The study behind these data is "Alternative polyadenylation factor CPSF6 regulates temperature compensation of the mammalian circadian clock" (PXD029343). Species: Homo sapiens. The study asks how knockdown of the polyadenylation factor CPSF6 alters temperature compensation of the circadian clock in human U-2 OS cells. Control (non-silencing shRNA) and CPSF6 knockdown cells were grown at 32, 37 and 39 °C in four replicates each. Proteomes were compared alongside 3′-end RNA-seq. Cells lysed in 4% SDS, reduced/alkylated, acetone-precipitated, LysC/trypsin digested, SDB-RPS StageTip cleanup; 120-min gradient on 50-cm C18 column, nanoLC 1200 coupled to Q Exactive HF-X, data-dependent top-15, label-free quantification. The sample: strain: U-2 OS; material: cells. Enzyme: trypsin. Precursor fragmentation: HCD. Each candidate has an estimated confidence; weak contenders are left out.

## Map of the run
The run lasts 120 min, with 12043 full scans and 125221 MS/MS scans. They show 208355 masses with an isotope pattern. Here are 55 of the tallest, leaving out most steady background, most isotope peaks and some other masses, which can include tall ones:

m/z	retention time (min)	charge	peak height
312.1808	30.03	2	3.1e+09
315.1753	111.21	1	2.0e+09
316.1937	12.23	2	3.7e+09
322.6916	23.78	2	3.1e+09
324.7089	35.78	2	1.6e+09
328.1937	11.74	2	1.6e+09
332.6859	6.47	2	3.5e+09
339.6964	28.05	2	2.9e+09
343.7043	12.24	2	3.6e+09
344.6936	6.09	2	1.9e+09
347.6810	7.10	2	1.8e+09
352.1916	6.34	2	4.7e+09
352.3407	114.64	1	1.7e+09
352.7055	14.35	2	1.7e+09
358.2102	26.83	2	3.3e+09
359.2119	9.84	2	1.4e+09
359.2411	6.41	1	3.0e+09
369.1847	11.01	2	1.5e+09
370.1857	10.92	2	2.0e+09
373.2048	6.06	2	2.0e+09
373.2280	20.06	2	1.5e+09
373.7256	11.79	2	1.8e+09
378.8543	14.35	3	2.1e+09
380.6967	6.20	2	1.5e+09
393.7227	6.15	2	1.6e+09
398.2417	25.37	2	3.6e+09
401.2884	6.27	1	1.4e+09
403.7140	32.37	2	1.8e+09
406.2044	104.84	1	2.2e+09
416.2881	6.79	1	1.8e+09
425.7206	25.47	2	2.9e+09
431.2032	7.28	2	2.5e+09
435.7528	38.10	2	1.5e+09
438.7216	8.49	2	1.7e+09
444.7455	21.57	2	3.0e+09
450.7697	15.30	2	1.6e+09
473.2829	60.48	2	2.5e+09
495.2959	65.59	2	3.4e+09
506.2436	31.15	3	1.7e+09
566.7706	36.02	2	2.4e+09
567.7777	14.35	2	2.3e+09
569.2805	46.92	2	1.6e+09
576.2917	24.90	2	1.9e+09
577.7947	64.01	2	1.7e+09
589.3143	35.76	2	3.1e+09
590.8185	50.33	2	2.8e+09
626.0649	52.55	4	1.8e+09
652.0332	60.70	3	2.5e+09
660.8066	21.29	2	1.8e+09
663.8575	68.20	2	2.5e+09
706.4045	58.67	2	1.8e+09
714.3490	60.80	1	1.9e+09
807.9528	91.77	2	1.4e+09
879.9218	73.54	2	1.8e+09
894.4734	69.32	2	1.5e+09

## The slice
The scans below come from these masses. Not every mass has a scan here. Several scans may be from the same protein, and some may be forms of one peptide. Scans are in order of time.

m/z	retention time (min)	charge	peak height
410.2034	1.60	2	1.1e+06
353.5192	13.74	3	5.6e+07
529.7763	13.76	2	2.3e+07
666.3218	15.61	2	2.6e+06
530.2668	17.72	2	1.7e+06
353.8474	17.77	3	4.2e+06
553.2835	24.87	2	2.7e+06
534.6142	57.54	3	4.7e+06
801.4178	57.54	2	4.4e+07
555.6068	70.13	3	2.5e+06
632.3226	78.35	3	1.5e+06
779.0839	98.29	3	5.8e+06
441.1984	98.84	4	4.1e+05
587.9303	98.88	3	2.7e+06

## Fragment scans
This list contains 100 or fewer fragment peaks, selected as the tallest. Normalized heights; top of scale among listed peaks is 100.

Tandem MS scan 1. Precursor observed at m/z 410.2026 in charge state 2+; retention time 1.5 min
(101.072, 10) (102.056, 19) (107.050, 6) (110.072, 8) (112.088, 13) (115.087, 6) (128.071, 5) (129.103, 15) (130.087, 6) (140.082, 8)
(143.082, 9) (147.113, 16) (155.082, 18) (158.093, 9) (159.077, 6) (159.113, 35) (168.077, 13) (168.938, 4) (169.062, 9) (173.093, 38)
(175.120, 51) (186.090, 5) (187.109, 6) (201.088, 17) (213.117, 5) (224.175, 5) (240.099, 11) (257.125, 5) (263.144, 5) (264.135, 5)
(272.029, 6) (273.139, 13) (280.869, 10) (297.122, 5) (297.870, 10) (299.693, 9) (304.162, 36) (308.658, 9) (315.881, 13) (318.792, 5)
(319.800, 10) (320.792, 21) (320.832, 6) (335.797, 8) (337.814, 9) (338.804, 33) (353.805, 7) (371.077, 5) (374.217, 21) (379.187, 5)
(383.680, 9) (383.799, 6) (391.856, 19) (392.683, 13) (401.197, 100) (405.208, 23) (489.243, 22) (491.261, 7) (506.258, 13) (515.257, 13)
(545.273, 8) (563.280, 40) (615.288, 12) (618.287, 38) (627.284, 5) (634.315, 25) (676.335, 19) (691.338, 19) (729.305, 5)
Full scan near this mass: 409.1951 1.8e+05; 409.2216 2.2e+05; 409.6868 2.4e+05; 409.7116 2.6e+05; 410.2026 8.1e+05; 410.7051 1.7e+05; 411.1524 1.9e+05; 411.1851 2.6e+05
Candidate sequences:
#1 QGAGTTER - 99%
Fragment ions: precursor-H2O++ = 401.197, y1 = 175.120, y5 = 563.280, y2 = 304.162, y6 = 634.315, y3 = 405.208, y7 = 691.338, imm(E) = 102.056, b2-H2O = 168.077, y4 = 506.258, y5-H2O++ = 273.139, imm(R-NH3) = 112.088, b3-NH3 = 240.099, a1 = 101.072, a2 = 158.093, b2-NH3 = 169.062, y6-H2O++ = 308.658, y5-H2O = 545.273, internal-GT = 159.077, b3 = 257.125, b2 = 186.090, b4-NH3 = 297.122

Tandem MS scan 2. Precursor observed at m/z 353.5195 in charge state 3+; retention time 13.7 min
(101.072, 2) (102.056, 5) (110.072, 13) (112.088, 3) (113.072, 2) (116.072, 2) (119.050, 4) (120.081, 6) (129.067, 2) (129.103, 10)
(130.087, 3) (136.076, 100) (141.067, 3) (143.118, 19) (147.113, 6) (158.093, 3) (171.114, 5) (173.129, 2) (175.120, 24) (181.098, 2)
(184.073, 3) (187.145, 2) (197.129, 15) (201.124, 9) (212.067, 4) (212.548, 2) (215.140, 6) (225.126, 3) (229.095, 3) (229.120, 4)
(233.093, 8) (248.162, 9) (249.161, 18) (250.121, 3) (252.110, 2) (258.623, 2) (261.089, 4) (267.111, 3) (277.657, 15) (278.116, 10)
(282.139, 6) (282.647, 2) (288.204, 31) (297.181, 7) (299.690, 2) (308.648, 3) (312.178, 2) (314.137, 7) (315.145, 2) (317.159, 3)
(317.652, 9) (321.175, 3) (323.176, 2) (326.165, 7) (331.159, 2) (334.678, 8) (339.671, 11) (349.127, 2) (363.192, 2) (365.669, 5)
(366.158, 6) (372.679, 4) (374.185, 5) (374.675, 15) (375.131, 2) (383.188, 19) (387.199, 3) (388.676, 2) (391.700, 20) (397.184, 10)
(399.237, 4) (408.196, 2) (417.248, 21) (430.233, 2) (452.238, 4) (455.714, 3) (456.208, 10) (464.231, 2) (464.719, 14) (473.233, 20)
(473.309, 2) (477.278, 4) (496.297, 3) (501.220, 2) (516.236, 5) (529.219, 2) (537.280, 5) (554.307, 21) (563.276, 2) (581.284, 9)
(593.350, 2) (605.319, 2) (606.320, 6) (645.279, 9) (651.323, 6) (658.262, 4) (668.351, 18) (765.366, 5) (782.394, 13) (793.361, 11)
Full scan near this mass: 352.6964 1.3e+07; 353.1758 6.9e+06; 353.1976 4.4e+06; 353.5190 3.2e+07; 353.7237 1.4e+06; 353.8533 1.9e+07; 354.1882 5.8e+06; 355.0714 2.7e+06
Candidate sequences:
#1 LYNNHEIR - 99%
Fragment ions: imm(Y) = 136.076, y2 = 288.204, y1 = 175.120, y3 = 417.248, y4 = 554.307, y7++ = 473.233, y6++ = 391.700, y6-NH3++ = 383.188, y5 = 668.351, a2 = 249.161, y4++ = 277.657, y7-NH3++ = 464.719, y6 = 782.394, imm(H) = 110.072, internal-YN = 278.116, y5++ = 334.678, y5-NH3++ = 326.165, y5-NH3 = 651.323, y6-NH3 = 765.366, imm(E) = 102.056, y4-NH3 = 537.280, y3-H2O = 399.237, y1-NH3 = 158.093, imm(R-NH3) = 112.088, internal-NN = 229.095, internal-YN-CO = 250.121, internal-HE = 267.111, internal-NH = 252.110, internal-YNNH = 529.219, y7-H2O++ = 464.231

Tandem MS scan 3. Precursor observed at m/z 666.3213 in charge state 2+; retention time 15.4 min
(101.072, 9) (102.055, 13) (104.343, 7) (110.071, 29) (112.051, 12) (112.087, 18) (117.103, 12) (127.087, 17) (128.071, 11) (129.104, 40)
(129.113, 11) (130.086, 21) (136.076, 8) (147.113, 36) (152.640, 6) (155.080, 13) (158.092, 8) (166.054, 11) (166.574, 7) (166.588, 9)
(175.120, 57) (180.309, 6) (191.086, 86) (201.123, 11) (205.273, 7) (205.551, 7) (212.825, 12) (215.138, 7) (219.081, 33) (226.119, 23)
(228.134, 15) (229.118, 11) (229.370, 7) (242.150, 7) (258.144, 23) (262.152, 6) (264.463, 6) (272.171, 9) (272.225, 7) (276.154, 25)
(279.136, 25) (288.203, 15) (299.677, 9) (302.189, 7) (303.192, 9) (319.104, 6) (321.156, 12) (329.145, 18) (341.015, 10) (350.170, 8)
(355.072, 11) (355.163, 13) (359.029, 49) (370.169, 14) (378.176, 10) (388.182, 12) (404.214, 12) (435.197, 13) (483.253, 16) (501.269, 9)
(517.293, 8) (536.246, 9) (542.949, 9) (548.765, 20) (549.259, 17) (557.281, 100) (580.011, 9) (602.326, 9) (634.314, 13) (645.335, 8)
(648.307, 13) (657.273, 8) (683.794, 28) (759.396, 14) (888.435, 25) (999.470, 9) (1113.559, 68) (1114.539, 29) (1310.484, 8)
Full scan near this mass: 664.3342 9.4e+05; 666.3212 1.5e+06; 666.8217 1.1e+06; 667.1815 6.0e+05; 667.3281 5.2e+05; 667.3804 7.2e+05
Candidate sequences:
#1 M(+15.99)APQENQLQEK - 99%
Fragment ions: y9++ = 557.281, a2 = 191.086, y9 = 1113.559, y1-H2O = 129.104, y1 = 147.113, b2 = 219.081, y7 = 888.435, y2 = 276.154, y2-H2O = 258.144, y1-NH3 = 130.086, y9-NH3++ = 548.765, y6 = 759.396, b2-CH4SO = 155.080, precursor-CH4SO++ = 634.314, imm(E) = 102.055, internal-PQE = 355.163, y3 = 404.214, y8-NH3 = 999.470, imm(Q) = 101.072, y4 = 517.293

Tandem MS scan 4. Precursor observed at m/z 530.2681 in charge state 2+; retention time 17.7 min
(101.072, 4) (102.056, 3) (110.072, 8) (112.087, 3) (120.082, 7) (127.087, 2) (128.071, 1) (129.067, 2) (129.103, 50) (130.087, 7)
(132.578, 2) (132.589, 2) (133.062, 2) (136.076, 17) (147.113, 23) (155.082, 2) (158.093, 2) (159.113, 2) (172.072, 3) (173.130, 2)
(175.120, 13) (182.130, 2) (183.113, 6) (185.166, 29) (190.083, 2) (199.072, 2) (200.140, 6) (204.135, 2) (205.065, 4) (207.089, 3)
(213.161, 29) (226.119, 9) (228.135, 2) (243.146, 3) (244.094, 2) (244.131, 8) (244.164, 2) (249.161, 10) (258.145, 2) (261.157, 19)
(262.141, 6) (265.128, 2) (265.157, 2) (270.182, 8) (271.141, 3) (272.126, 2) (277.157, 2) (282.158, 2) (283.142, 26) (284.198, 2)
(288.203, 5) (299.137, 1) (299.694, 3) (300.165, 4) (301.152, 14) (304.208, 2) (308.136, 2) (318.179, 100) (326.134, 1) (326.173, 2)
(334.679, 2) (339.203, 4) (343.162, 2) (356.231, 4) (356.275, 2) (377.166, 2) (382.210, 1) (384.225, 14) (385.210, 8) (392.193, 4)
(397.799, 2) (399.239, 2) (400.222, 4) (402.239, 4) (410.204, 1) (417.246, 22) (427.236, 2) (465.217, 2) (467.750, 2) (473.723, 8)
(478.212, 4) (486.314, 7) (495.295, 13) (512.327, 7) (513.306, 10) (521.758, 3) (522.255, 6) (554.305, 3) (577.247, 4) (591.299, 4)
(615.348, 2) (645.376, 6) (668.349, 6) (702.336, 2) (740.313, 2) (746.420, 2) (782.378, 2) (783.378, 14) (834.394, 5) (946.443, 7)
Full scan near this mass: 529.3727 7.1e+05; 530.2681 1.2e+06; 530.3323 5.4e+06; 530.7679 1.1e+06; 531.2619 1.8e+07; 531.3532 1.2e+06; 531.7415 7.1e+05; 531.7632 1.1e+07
Relative to scan 2, the neutral mass is about 0.98 Da heavier. The peaks in common include that scan's y1, y2, y3, y4, y5 and y5++. Moved by the same mass, divided by the ion's charge: scan 2's y6 to 783.378, y6++ to 392.193, y7++ to 473.723.
Candidate sequences:
#1 LYN(+0.98)NHEIR - 99%
Fragment ions: y3 = 417.246, imm(Y) = 136.076, y6 = 783.378, y1 = 175.120, a2 = 249.161, imm(H) = 110.072, y7++ = 473.723, y7 = 946.443, y5 = 668.349, y2 = 288.203, y6++ = 392.193, y3-NH3 = 400.222, imm(E) = 102.056, y4 = 554.305, imm(R-NH3) = 112.087, precursor-NH3++ = 521.758, y1-NH3 = 158.093, b2 = 277.157, y5++ = 334.679, y3-H2O = 399.239, y7-NH3++ = 465.217

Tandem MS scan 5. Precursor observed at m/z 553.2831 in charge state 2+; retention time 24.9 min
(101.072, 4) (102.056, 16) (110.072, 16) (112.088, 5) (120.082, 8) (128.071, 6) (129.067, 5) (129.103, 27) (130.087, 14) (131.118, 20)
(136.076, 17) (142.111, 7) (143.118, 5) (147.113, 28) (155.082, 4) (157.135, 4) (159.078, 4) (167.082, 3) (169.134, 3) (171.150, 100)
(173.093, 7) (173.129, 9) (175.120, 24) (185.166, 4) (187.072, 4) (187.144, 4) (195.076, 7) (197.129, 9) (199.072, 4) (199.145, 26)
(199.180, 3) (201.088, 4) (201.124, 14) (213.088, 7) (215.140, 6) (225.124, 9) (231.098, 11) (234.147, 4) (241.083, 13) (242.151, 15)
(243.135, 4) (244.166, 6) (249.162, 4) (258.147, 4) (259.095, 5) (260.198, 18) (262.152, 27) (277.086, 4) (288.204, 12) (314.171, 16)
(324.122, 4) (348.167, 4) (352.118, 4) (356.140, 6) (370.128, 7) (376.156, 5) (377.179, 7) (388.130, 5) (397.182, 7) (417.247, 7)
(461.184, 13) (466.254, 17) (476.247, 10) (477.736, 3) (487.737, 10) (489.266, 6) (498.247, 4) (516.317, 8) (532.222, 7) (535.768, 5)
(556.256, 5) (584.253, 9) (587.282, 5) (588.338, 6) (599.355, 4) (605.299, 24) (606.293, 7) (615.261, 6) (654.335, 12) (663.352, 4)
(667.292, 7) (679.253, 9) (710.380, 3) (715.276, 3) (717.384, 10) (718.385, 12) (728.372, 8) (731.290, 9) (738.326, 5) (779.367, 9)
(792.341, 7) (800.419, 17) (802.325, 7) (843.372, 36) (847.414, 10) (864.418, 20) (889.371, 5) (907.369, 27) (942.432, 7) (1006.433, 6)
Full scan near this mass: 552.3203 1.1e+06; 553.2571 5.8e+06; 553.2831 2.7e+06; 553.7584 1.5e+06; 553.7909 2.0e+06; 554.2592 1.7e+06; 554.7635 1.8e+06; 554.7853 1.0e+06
Candidate sequences:
#1 LQM(+15.99)EVNDIK - 90%
Fragment ions: y1 = 147.113, y1-H2O = 129.103, y7 = 864.418, y2 = 260.198, y7-CH4SO = 800.419, imm(E) = 102.056, b2 = 242.151, y1-NH3 = 130.087, y8-H2O++ = 487.737, y6 = 717.384, b2-NH3 = 225.124, b8-NH3 = 942.432, y4 = 489.266, y5 = 588.338, imm(Q) = 101.072

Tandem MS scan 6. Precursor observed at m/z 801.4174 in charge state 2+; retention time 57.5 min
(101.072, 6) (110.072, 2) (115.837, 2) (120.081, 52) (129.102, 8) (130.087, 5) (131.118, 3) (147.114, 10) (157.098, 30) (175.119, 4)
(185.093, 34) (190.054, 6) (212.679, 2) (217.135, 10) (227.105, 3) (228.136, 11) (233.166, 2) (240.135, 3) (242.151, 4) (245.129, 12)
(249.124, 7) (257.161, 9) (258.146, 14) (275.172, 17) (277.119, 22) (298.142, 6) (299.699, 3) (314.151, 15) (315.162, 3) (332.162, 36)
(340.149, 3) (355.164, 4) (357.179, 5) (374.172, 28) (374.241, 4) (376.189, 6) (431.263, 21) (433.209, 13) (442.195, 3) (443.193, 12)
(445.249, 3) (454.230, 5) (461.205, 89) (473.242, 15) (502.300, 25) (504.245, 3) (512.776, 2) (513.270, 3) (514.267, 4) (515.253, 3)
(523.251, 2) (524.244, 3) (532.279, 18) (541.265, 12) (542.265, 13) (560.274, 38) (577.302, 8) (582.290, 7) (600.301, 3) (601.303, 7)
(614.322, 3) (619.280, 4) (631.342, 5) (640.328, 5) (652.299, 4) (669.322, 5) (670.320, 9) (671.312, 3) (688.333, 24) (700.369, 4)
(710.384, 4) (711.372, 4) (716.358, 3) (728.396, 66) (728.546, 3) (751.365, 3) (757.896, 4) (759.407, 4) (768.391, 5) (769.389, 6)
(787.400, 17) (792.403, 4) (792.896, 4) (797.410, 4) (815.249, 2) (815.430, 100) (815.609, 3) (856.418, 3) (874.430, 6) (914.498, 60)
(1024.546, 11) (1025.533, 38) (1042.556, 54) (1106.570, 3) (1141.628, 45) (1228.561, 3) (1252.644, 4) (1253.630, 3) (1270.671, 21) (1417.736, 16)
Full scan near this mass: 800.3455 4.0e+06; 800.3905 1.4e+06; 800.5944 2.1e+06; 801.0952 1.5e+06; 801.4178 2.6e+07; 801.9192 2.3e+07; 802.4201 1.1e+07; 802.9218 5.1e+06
Candidate sequences:
#1 SPFEVQVSPEAGVQK - 99%
Fragment ions: y8 = 815.430, b4 = 461.205, y7 = 728.396, y9 = 914.498, y10 = 1042.556, imm(F) = 120.081, y11 = 1141.628, y10-NH3 = 1025.533, b5 = 560.274, b3 = 332.162, b2 = 185.093, a2 = 157.098, internal-PFE = 374.172, y5 = 502.300, b6 = 688.333, internal-FE = 277.119, y12 = 1270.671, y4 = 431.263, a5 = 532.279, b7 = 787.400, y2 = 275.172, y13 = 1417.736, b3-H2O = 314.151, internal-PFEV = 473.242, y2-NH3 = 258.146, a4 = 433.209, b5-H2O = 542.265, internal-PF = 245.129, b4-H2O = 443.193, y10-H2O = 1024.546, internal-VQ = 228.136, y1 = 147.114, internal-PF-CO = 217.135, y2-H2O = 257.161, b6-H2O = 670.320, y1-H2O = 129.102, internal-PFEVQ = 601.303, internal-FE-CO = 249.124, internal-PEAGVQ = 582.290, internal-PEA = 298.142, b7-H2O = 769.389, internal-FEV = 376.189, b8 = 874.430, imm(Q) = 101.072, y6 = 631.342, internal-PEAGV = 454.230, internal-EVQ = 357.179, y1-NH3 = 130.087, y13-H2O++ = 700.369, precursor-NH3++ = 792.896, y3 = 374.241, y14++ = 757.896, y7-H2O = 710.384, y7-NH3 = 711.372, a7 = 759.407, internal-PEAG = 355.164, precursor-H2O++ = 792.403, y10-NH3++ = 513.270, b8-H2O = 856.418, b6-NH3 = 671.312, internal-FEVQ = 504.245, internal-PE = 227.105, y6-NH3 = 614.322, y12-NH3 = 1253.630, y10-H2O++ = 512.776

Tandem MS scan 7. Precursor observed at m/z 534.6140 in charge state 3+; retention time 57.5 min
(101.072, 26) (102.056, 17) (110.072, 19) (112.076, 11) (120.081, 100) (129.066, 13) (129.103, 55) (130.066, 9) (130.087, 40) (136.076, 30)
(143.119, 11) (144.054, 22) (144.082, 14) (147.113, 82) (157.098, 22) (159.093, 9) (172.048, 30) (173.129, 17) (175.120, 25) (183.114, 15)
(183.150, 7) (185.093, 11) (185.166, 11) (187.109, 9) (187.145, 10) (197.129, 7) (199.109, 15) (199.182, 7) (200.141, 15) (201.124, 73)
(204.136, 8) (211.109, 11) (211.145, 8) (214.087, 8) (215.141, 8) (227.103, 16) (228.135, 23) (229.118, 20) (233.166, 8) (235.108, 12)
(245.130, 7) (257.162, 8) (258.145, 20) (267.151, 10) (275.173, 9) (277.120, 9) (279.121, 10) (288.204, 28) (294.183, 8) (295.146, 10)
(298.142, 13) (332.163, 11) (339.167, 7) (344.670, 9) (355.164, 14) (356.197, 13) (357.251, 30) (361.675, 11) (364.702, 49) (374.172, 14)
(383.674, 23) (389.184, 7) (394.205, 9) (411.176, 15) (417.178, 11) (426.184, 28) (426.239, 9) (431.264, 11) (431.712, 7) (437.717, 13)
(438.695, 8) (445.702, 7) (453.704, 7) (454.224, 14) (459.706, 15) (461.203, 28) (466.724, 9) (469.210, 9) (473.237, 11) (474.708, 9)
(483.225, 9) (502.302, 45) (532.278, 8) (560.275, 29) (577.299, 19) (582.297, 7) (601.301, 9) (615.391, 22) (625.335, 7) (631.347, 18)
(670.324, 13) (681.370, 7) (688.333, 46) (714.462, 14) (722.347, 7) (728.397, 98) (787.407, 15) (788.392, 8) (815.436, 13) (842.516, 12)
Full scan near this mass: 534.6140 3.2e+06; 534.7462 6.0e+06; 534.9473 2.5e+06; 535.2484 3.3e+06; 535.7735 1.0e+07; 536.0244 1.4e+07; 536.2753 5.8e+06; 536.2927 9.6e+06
The same neutral mass as scan 6, at another charge and at about the same time. Shared peaks include that scan's b7, y1, y2, y4, y5, y6, y7 and y8.
Candidate sequences:
#1 SPFEVQVSPEAGVQK - 99%
Fragment ions: imm(F) = 120.081, y7 = 728.397, y1 = 147.113, y1-H2O = 129.103, y7++ = 364.702, b6 = 688.333, y5 = 502.302, y1-NH3 = 130.087, b5 = 560.275, b4 = 461.203, imm(Q) = 101.072, internal-AGV = 228.135, a2 = 157.098, y2-NH3 = 258.145, y6 = 631.347, imm(E) = 102.056, b7 = 787.407, internal-PFE = 374.172, internal-PEAG = 355.164, y8 = 815.436, b6-H2O = 670.324, internal-PEA = 298.142, internal-AGVQ = 356.197, y4 = 431.264, b2 = 185.093, b3 = 332.163, y2 = 275.173, internal-PFEVQ = 601.301, y2-H2O = 257.162, a5 = 532.278

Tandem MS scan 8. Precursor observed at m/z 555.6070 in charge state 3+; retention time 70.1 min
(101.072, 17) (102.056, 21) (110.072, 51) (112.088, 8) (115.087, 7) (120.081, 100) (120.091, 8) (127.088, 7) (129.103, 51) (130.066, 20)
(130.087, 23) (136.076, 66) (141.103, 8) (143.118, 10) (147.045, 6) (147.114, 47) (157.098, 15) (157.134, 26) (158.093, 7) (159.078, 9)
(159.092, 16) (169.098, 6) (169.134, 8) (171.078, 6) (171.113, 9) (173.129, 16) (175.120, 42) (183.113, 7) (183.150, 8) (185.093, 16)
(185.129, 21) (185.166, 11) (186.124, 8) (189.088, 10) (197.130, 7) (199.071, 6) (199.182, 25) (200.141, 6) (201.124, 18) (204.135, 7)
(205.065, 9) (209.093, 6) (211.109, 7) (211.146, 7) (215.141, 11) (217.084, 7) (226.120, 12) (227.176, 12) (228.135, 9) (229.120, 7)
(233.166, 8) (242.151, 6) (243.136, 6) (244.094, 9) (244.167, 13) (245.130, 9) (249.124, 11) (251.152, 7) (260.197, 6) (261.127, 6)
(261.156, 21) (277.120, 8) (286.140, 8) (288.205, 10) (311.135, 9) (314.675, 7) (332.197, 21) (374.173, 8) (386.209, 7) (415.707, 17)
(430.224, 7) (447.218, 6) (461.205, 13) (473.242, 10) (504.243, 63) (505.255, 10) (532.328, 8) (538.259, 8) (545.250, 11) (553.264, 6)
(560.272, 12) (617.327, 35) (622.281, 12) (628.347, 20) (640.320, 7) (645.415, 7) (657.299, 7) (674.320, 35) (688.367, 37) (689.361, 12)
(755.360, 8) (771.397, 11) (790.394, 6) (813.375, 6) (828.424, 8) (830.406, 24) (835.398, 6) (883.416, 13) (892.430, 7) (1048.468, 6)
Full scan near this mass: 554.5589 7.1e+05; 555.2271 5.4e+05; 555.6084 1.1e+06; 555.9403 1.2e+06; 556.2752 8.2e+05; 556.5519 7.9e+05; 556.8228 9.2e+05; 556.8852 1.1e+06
Candidate sequences:
#1 SPFEVNVGM(+15.99)ALGDANK - 99%
Fragment ions: imm(F) = 120.081, y5 = 504.243, y1-H2O = 129.103, y1 = 147.114, y7 = 688.367, y6 = 617.327, b6 = 674.320, b8 = 830.406, y1-NH3 = 130.087, imm(E) = 102.056, y3 = 332.197, y2 = 261.156, b2 = 185.093, a2 = 157.098, b4 = 461.205, b5 = 560.272, y8-CH4SO = 771.397, internal-PFEV = 473.242, internal-GDA = 244.094, internal-PFE = 374.173, y9-CH4SO = 828.424, internal-LGD = 286.140, b7-H2O = 755.360, y9 = 892.430, b6-NH3 = 657.299, y8 = 835.398, b8-NH3 = 813.375, y4 = 447.218, b10 = 1048.468, internal-ALG = 242.151, y11++ = 553.264

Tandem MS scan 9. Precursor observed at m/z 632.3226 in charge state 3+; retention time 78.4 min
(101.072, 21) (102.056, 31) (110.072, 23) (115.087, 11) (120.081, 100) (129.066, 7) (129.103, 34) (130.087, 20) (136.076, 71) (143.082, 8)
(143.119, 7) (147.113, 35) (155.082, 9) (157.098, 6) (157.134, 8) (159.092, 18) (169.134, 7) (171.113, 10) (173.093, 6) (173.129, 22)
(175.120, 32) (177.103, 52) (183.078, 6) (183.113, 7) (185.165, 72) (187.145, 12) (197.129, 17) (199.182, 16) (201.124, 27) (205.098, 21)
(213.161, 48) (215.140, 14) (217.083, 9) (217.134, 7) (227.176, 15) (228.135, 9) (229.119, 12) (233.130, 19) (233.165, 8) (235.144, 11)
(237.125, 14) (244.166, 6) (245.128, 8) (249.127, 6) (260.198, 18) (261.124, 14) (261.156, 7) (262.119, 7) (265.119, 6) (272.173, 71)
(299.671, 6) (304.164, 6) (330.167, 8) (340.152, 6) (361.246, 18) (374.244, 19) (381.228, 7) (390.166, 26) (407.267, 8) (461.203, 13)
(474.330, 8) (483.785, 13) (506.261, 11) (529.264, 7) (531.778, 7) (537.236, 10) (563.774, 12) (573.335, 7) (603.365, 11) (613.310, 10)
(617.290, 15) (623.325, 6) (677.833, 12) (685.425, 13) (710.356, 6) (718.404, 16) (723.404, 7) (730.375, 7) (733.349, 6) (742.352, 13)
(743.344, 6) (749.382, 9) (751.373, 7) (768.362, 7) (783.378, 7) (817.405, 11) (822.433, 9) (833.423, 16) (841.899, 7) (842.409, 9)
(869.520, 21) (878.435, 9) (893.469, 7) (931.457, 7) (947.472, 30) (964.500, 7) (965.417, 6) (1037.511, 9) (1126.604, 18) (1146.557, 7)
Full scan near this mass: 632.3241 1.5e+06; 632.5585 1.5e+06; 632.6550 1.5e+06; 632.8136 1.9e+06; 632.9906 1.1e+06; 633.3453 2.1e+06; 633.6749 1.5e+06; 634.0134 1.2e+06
Candidate sequences:
#1 VIFPYEAQNDDELTIK - 99%
Fragment ions: imm(F) = 120.081, a2 = 185.165, imm(Y) = 136.076, b2 = 213.161, y1 = 147.113, y1-H2O = 129.103, imm(E) = 102.056, y8 = 947.472, internal-PYE = 390.166, imm(Q) = 101.072, y1-NH3 = 130.087, y2 = 260.198, y3 = 361.246, y6 = 718.404, y7 = 833.423, internal-PYEA = 461.203, y5 = 603.365, internal-FPYE = 537.236, b6 = 749.382, y4 = 474.330, b8-NH3 = 931.457, y14++ = 841.899, y13++ = 768.362, y10 = 1146.557, y9-H2O++ = 529.264

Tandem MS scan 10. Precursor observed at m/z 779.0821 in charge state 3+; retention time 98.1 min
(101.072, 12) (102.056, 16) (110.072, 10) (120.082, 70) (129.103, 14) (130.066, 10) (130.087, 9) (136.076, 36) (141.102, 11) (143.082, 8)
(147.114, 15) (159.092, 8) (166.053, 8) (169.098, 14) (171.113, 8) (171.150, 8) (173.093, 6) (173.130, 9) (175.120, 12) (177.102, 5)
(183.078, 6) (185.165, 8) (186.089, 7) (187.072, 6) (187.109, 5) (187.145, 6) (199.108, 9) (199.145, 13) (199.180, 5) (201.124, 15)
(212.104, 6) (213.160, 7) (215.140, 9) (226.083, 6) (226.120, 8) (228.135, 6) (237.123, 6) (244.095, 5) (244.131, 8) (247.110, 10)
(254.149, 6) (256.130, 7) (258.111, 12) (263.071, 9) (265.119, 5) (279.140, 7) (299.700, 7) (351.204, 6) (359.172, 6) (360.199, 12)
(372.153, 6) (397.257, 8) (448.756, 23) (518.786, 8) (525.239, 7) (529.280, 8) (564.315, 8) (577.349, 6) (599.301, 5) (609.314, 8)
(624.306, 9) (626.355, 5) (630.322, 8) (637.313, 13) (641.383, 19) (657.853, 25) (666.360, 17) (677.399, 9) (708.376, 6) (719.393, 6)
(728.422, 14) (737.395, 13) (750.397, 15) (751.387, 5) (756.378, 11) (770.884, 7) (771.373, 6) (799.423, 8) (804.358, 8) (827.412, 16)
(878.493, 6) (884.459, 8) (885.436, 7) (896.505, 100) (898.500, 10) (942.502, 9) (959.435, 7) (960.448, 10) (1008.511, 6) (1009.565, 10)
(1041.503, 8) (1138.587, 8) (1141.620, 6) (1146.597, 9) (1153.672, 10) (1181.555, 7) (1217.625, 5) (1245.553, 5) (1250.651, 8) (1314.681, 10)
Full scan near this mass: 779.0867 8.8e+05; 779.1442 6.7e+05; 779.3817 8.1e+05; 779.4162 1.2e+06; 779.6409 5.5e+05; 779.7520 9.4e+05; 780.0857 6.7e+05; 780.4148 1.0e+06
Candidate sequences:
#1 YTIM(+15.99)VLFANQEIPASPFHIK - 99%
Fragment ions: y8 = 896.505, imm(F) = 120.082, imm(Y) = 136.076, y8++ = 448.756, y5 = 641.383, imm(E) = 102.056, y1 = 147.114, y6 = 728.422, y1-H2O = 129.103, internal-PASPFH = 637.313, b6 = 737.395, internal-IM(+15.99)V = 360.199, imm(Q) = 101.072, b2-H2O = 247.110, imm(H) = 110.072, y1-NH3 = 130.087, b5 = 624.306, b7 = 884.459, y3 = 397.257, internal-PAS = 256.130, b4 = 525.239, internal-NQE = 372.153, b6-H2O = 719.393, y8-H2O = 878.493, a2 = 237.123, b2 = 265.119

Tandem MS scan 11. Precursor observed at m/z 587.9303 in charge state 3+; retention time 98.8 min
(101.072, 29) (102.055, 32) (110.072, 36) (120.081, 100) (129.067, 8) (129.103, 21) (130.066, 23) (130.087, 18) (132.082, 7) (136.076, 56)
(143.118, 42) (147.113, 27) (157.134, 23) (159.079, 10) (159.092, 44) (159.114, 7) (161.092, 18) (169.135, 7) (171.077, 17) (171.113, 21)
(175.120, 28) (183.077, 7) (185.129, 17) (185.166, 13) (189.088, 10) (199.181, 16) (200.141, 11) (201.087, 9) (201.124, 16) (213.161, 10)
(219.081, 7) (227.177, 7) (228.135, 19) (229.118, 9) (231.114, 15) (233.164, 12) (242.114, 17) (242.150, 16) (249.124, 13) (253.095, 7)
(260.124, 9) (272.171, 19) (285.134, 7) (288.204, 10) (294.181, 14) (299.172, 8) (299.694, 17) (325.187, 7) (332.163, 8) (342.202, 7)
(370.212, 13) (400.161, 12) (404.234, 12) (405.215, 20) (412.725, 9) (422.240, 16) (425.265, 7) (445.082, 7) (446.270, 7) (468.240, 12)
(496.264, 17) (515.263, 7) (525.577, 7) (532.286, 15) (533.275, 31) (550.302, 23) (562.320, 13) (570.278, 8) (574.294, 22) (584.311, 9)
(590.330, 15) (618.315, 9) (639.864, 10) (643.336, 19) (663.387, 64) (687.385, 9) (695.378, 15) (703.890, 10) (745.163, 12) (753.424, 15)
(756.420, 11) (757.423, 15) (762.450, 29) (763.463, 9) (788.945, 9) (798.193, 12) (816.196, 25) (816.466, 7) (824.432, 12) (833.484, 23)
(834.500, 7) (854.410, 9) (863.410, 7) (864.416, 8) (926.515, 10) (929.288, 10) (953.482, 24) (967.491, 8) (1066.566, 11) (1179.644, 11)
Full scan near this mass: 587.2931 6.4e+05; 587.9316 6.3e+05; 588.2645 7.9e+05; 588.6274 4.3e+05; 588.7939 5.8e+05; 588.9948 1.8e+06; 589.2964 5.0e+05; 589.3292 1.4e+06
Candidate sequences:
#1 EFNEDGALAVLQQFK with an iron(III) ion in place of three protons (+52.911 Da) (unlocalised) - 90%
Fragment ions: imm(F) = 120.081, y5 = 663.387, imm(E) = 102.055, y4-NH3 = 533.275, y6 = 762.450, imm(Q) = 101.072, y1 = 147.113, b7 = 816.196, y4 = 550.302, y7 = 833.484, y1-H2O = 129.103, y3-NH3 = 405.215, y1-NH3 = 130.087, internal-GAL = 242.150, y3 = 422.240, y4-H2O = 532.286, y2 = 294.181, internal-LQQ = 370.212, b6 = 745.163, b7-H2O = 798.193, b8 = 929.288, y7-NH3 = 816.466

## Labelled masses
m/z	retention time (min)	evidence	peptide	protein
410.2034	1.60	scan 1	QGAGTTER	SH3KBP1
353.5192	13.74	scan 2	LYNNHEIR	SYNCRIP
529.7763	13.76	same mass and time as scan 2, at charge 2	LYNNHEIR	SYNCRIP
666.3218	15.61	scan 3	M(+15.99)APQENQLQEK	XRCC4
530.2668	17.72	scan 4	LYN(+0.98)NHEIR	SYNCRIP
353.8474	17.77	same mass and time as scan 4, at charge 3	LYN(+0.98)NHEIR	SYNCRIP
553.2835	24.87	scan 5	LQM(+15.99)EVNDIK	SH3KBP1
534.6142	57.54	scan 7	SPFEVQVSPEAGVQK	FLNC
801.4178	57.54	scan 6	SPFEVQVSPEAGVQK	FLNC
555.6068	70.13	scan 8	SPFEVNVGM(+15.99)ALGDANK	FLNC
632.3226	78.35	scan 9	VIFPYEAQNDDELTIK	SH3KBP1
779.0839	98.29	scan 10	YTIM(+15.99)VLFANQEIPASPFHIK	FLNC
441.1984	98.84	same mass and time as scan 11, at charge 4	EFNEDGALAVLQQFK, carrying an iron(III) ion in place of three protons (+52.911 Da) at an undetermined site	SYNCRIP
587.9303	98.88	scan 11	EFNEDGALAVLQQFK plus an iron(III) ion in place of three protons (+52.911 Da), site not determined	SYNCRIP

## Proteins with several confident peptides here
- Scans 1, 5 and 9: 3 peptides of SH3 domain-containing kinase-binding protein 1 (SH3KBP1, Q96B97). These scans cover residues 274-289, 350-357 and 651-659 of its 665 residues.
- Scans 2, 4 and 11: 2 peptides of Heterogeneous nuclear ribonucleoprotein Q (SYNCRIP, O60506). These scans cover residues 67-81 and 222-229 of its 623 residues.
- Scans 6, 7, 8 and 10: 3 peptides of Filamin-C (FLNC, Q14315). These scans cover residues 362-377, 559-573 and 841-860 of its 2725 residues.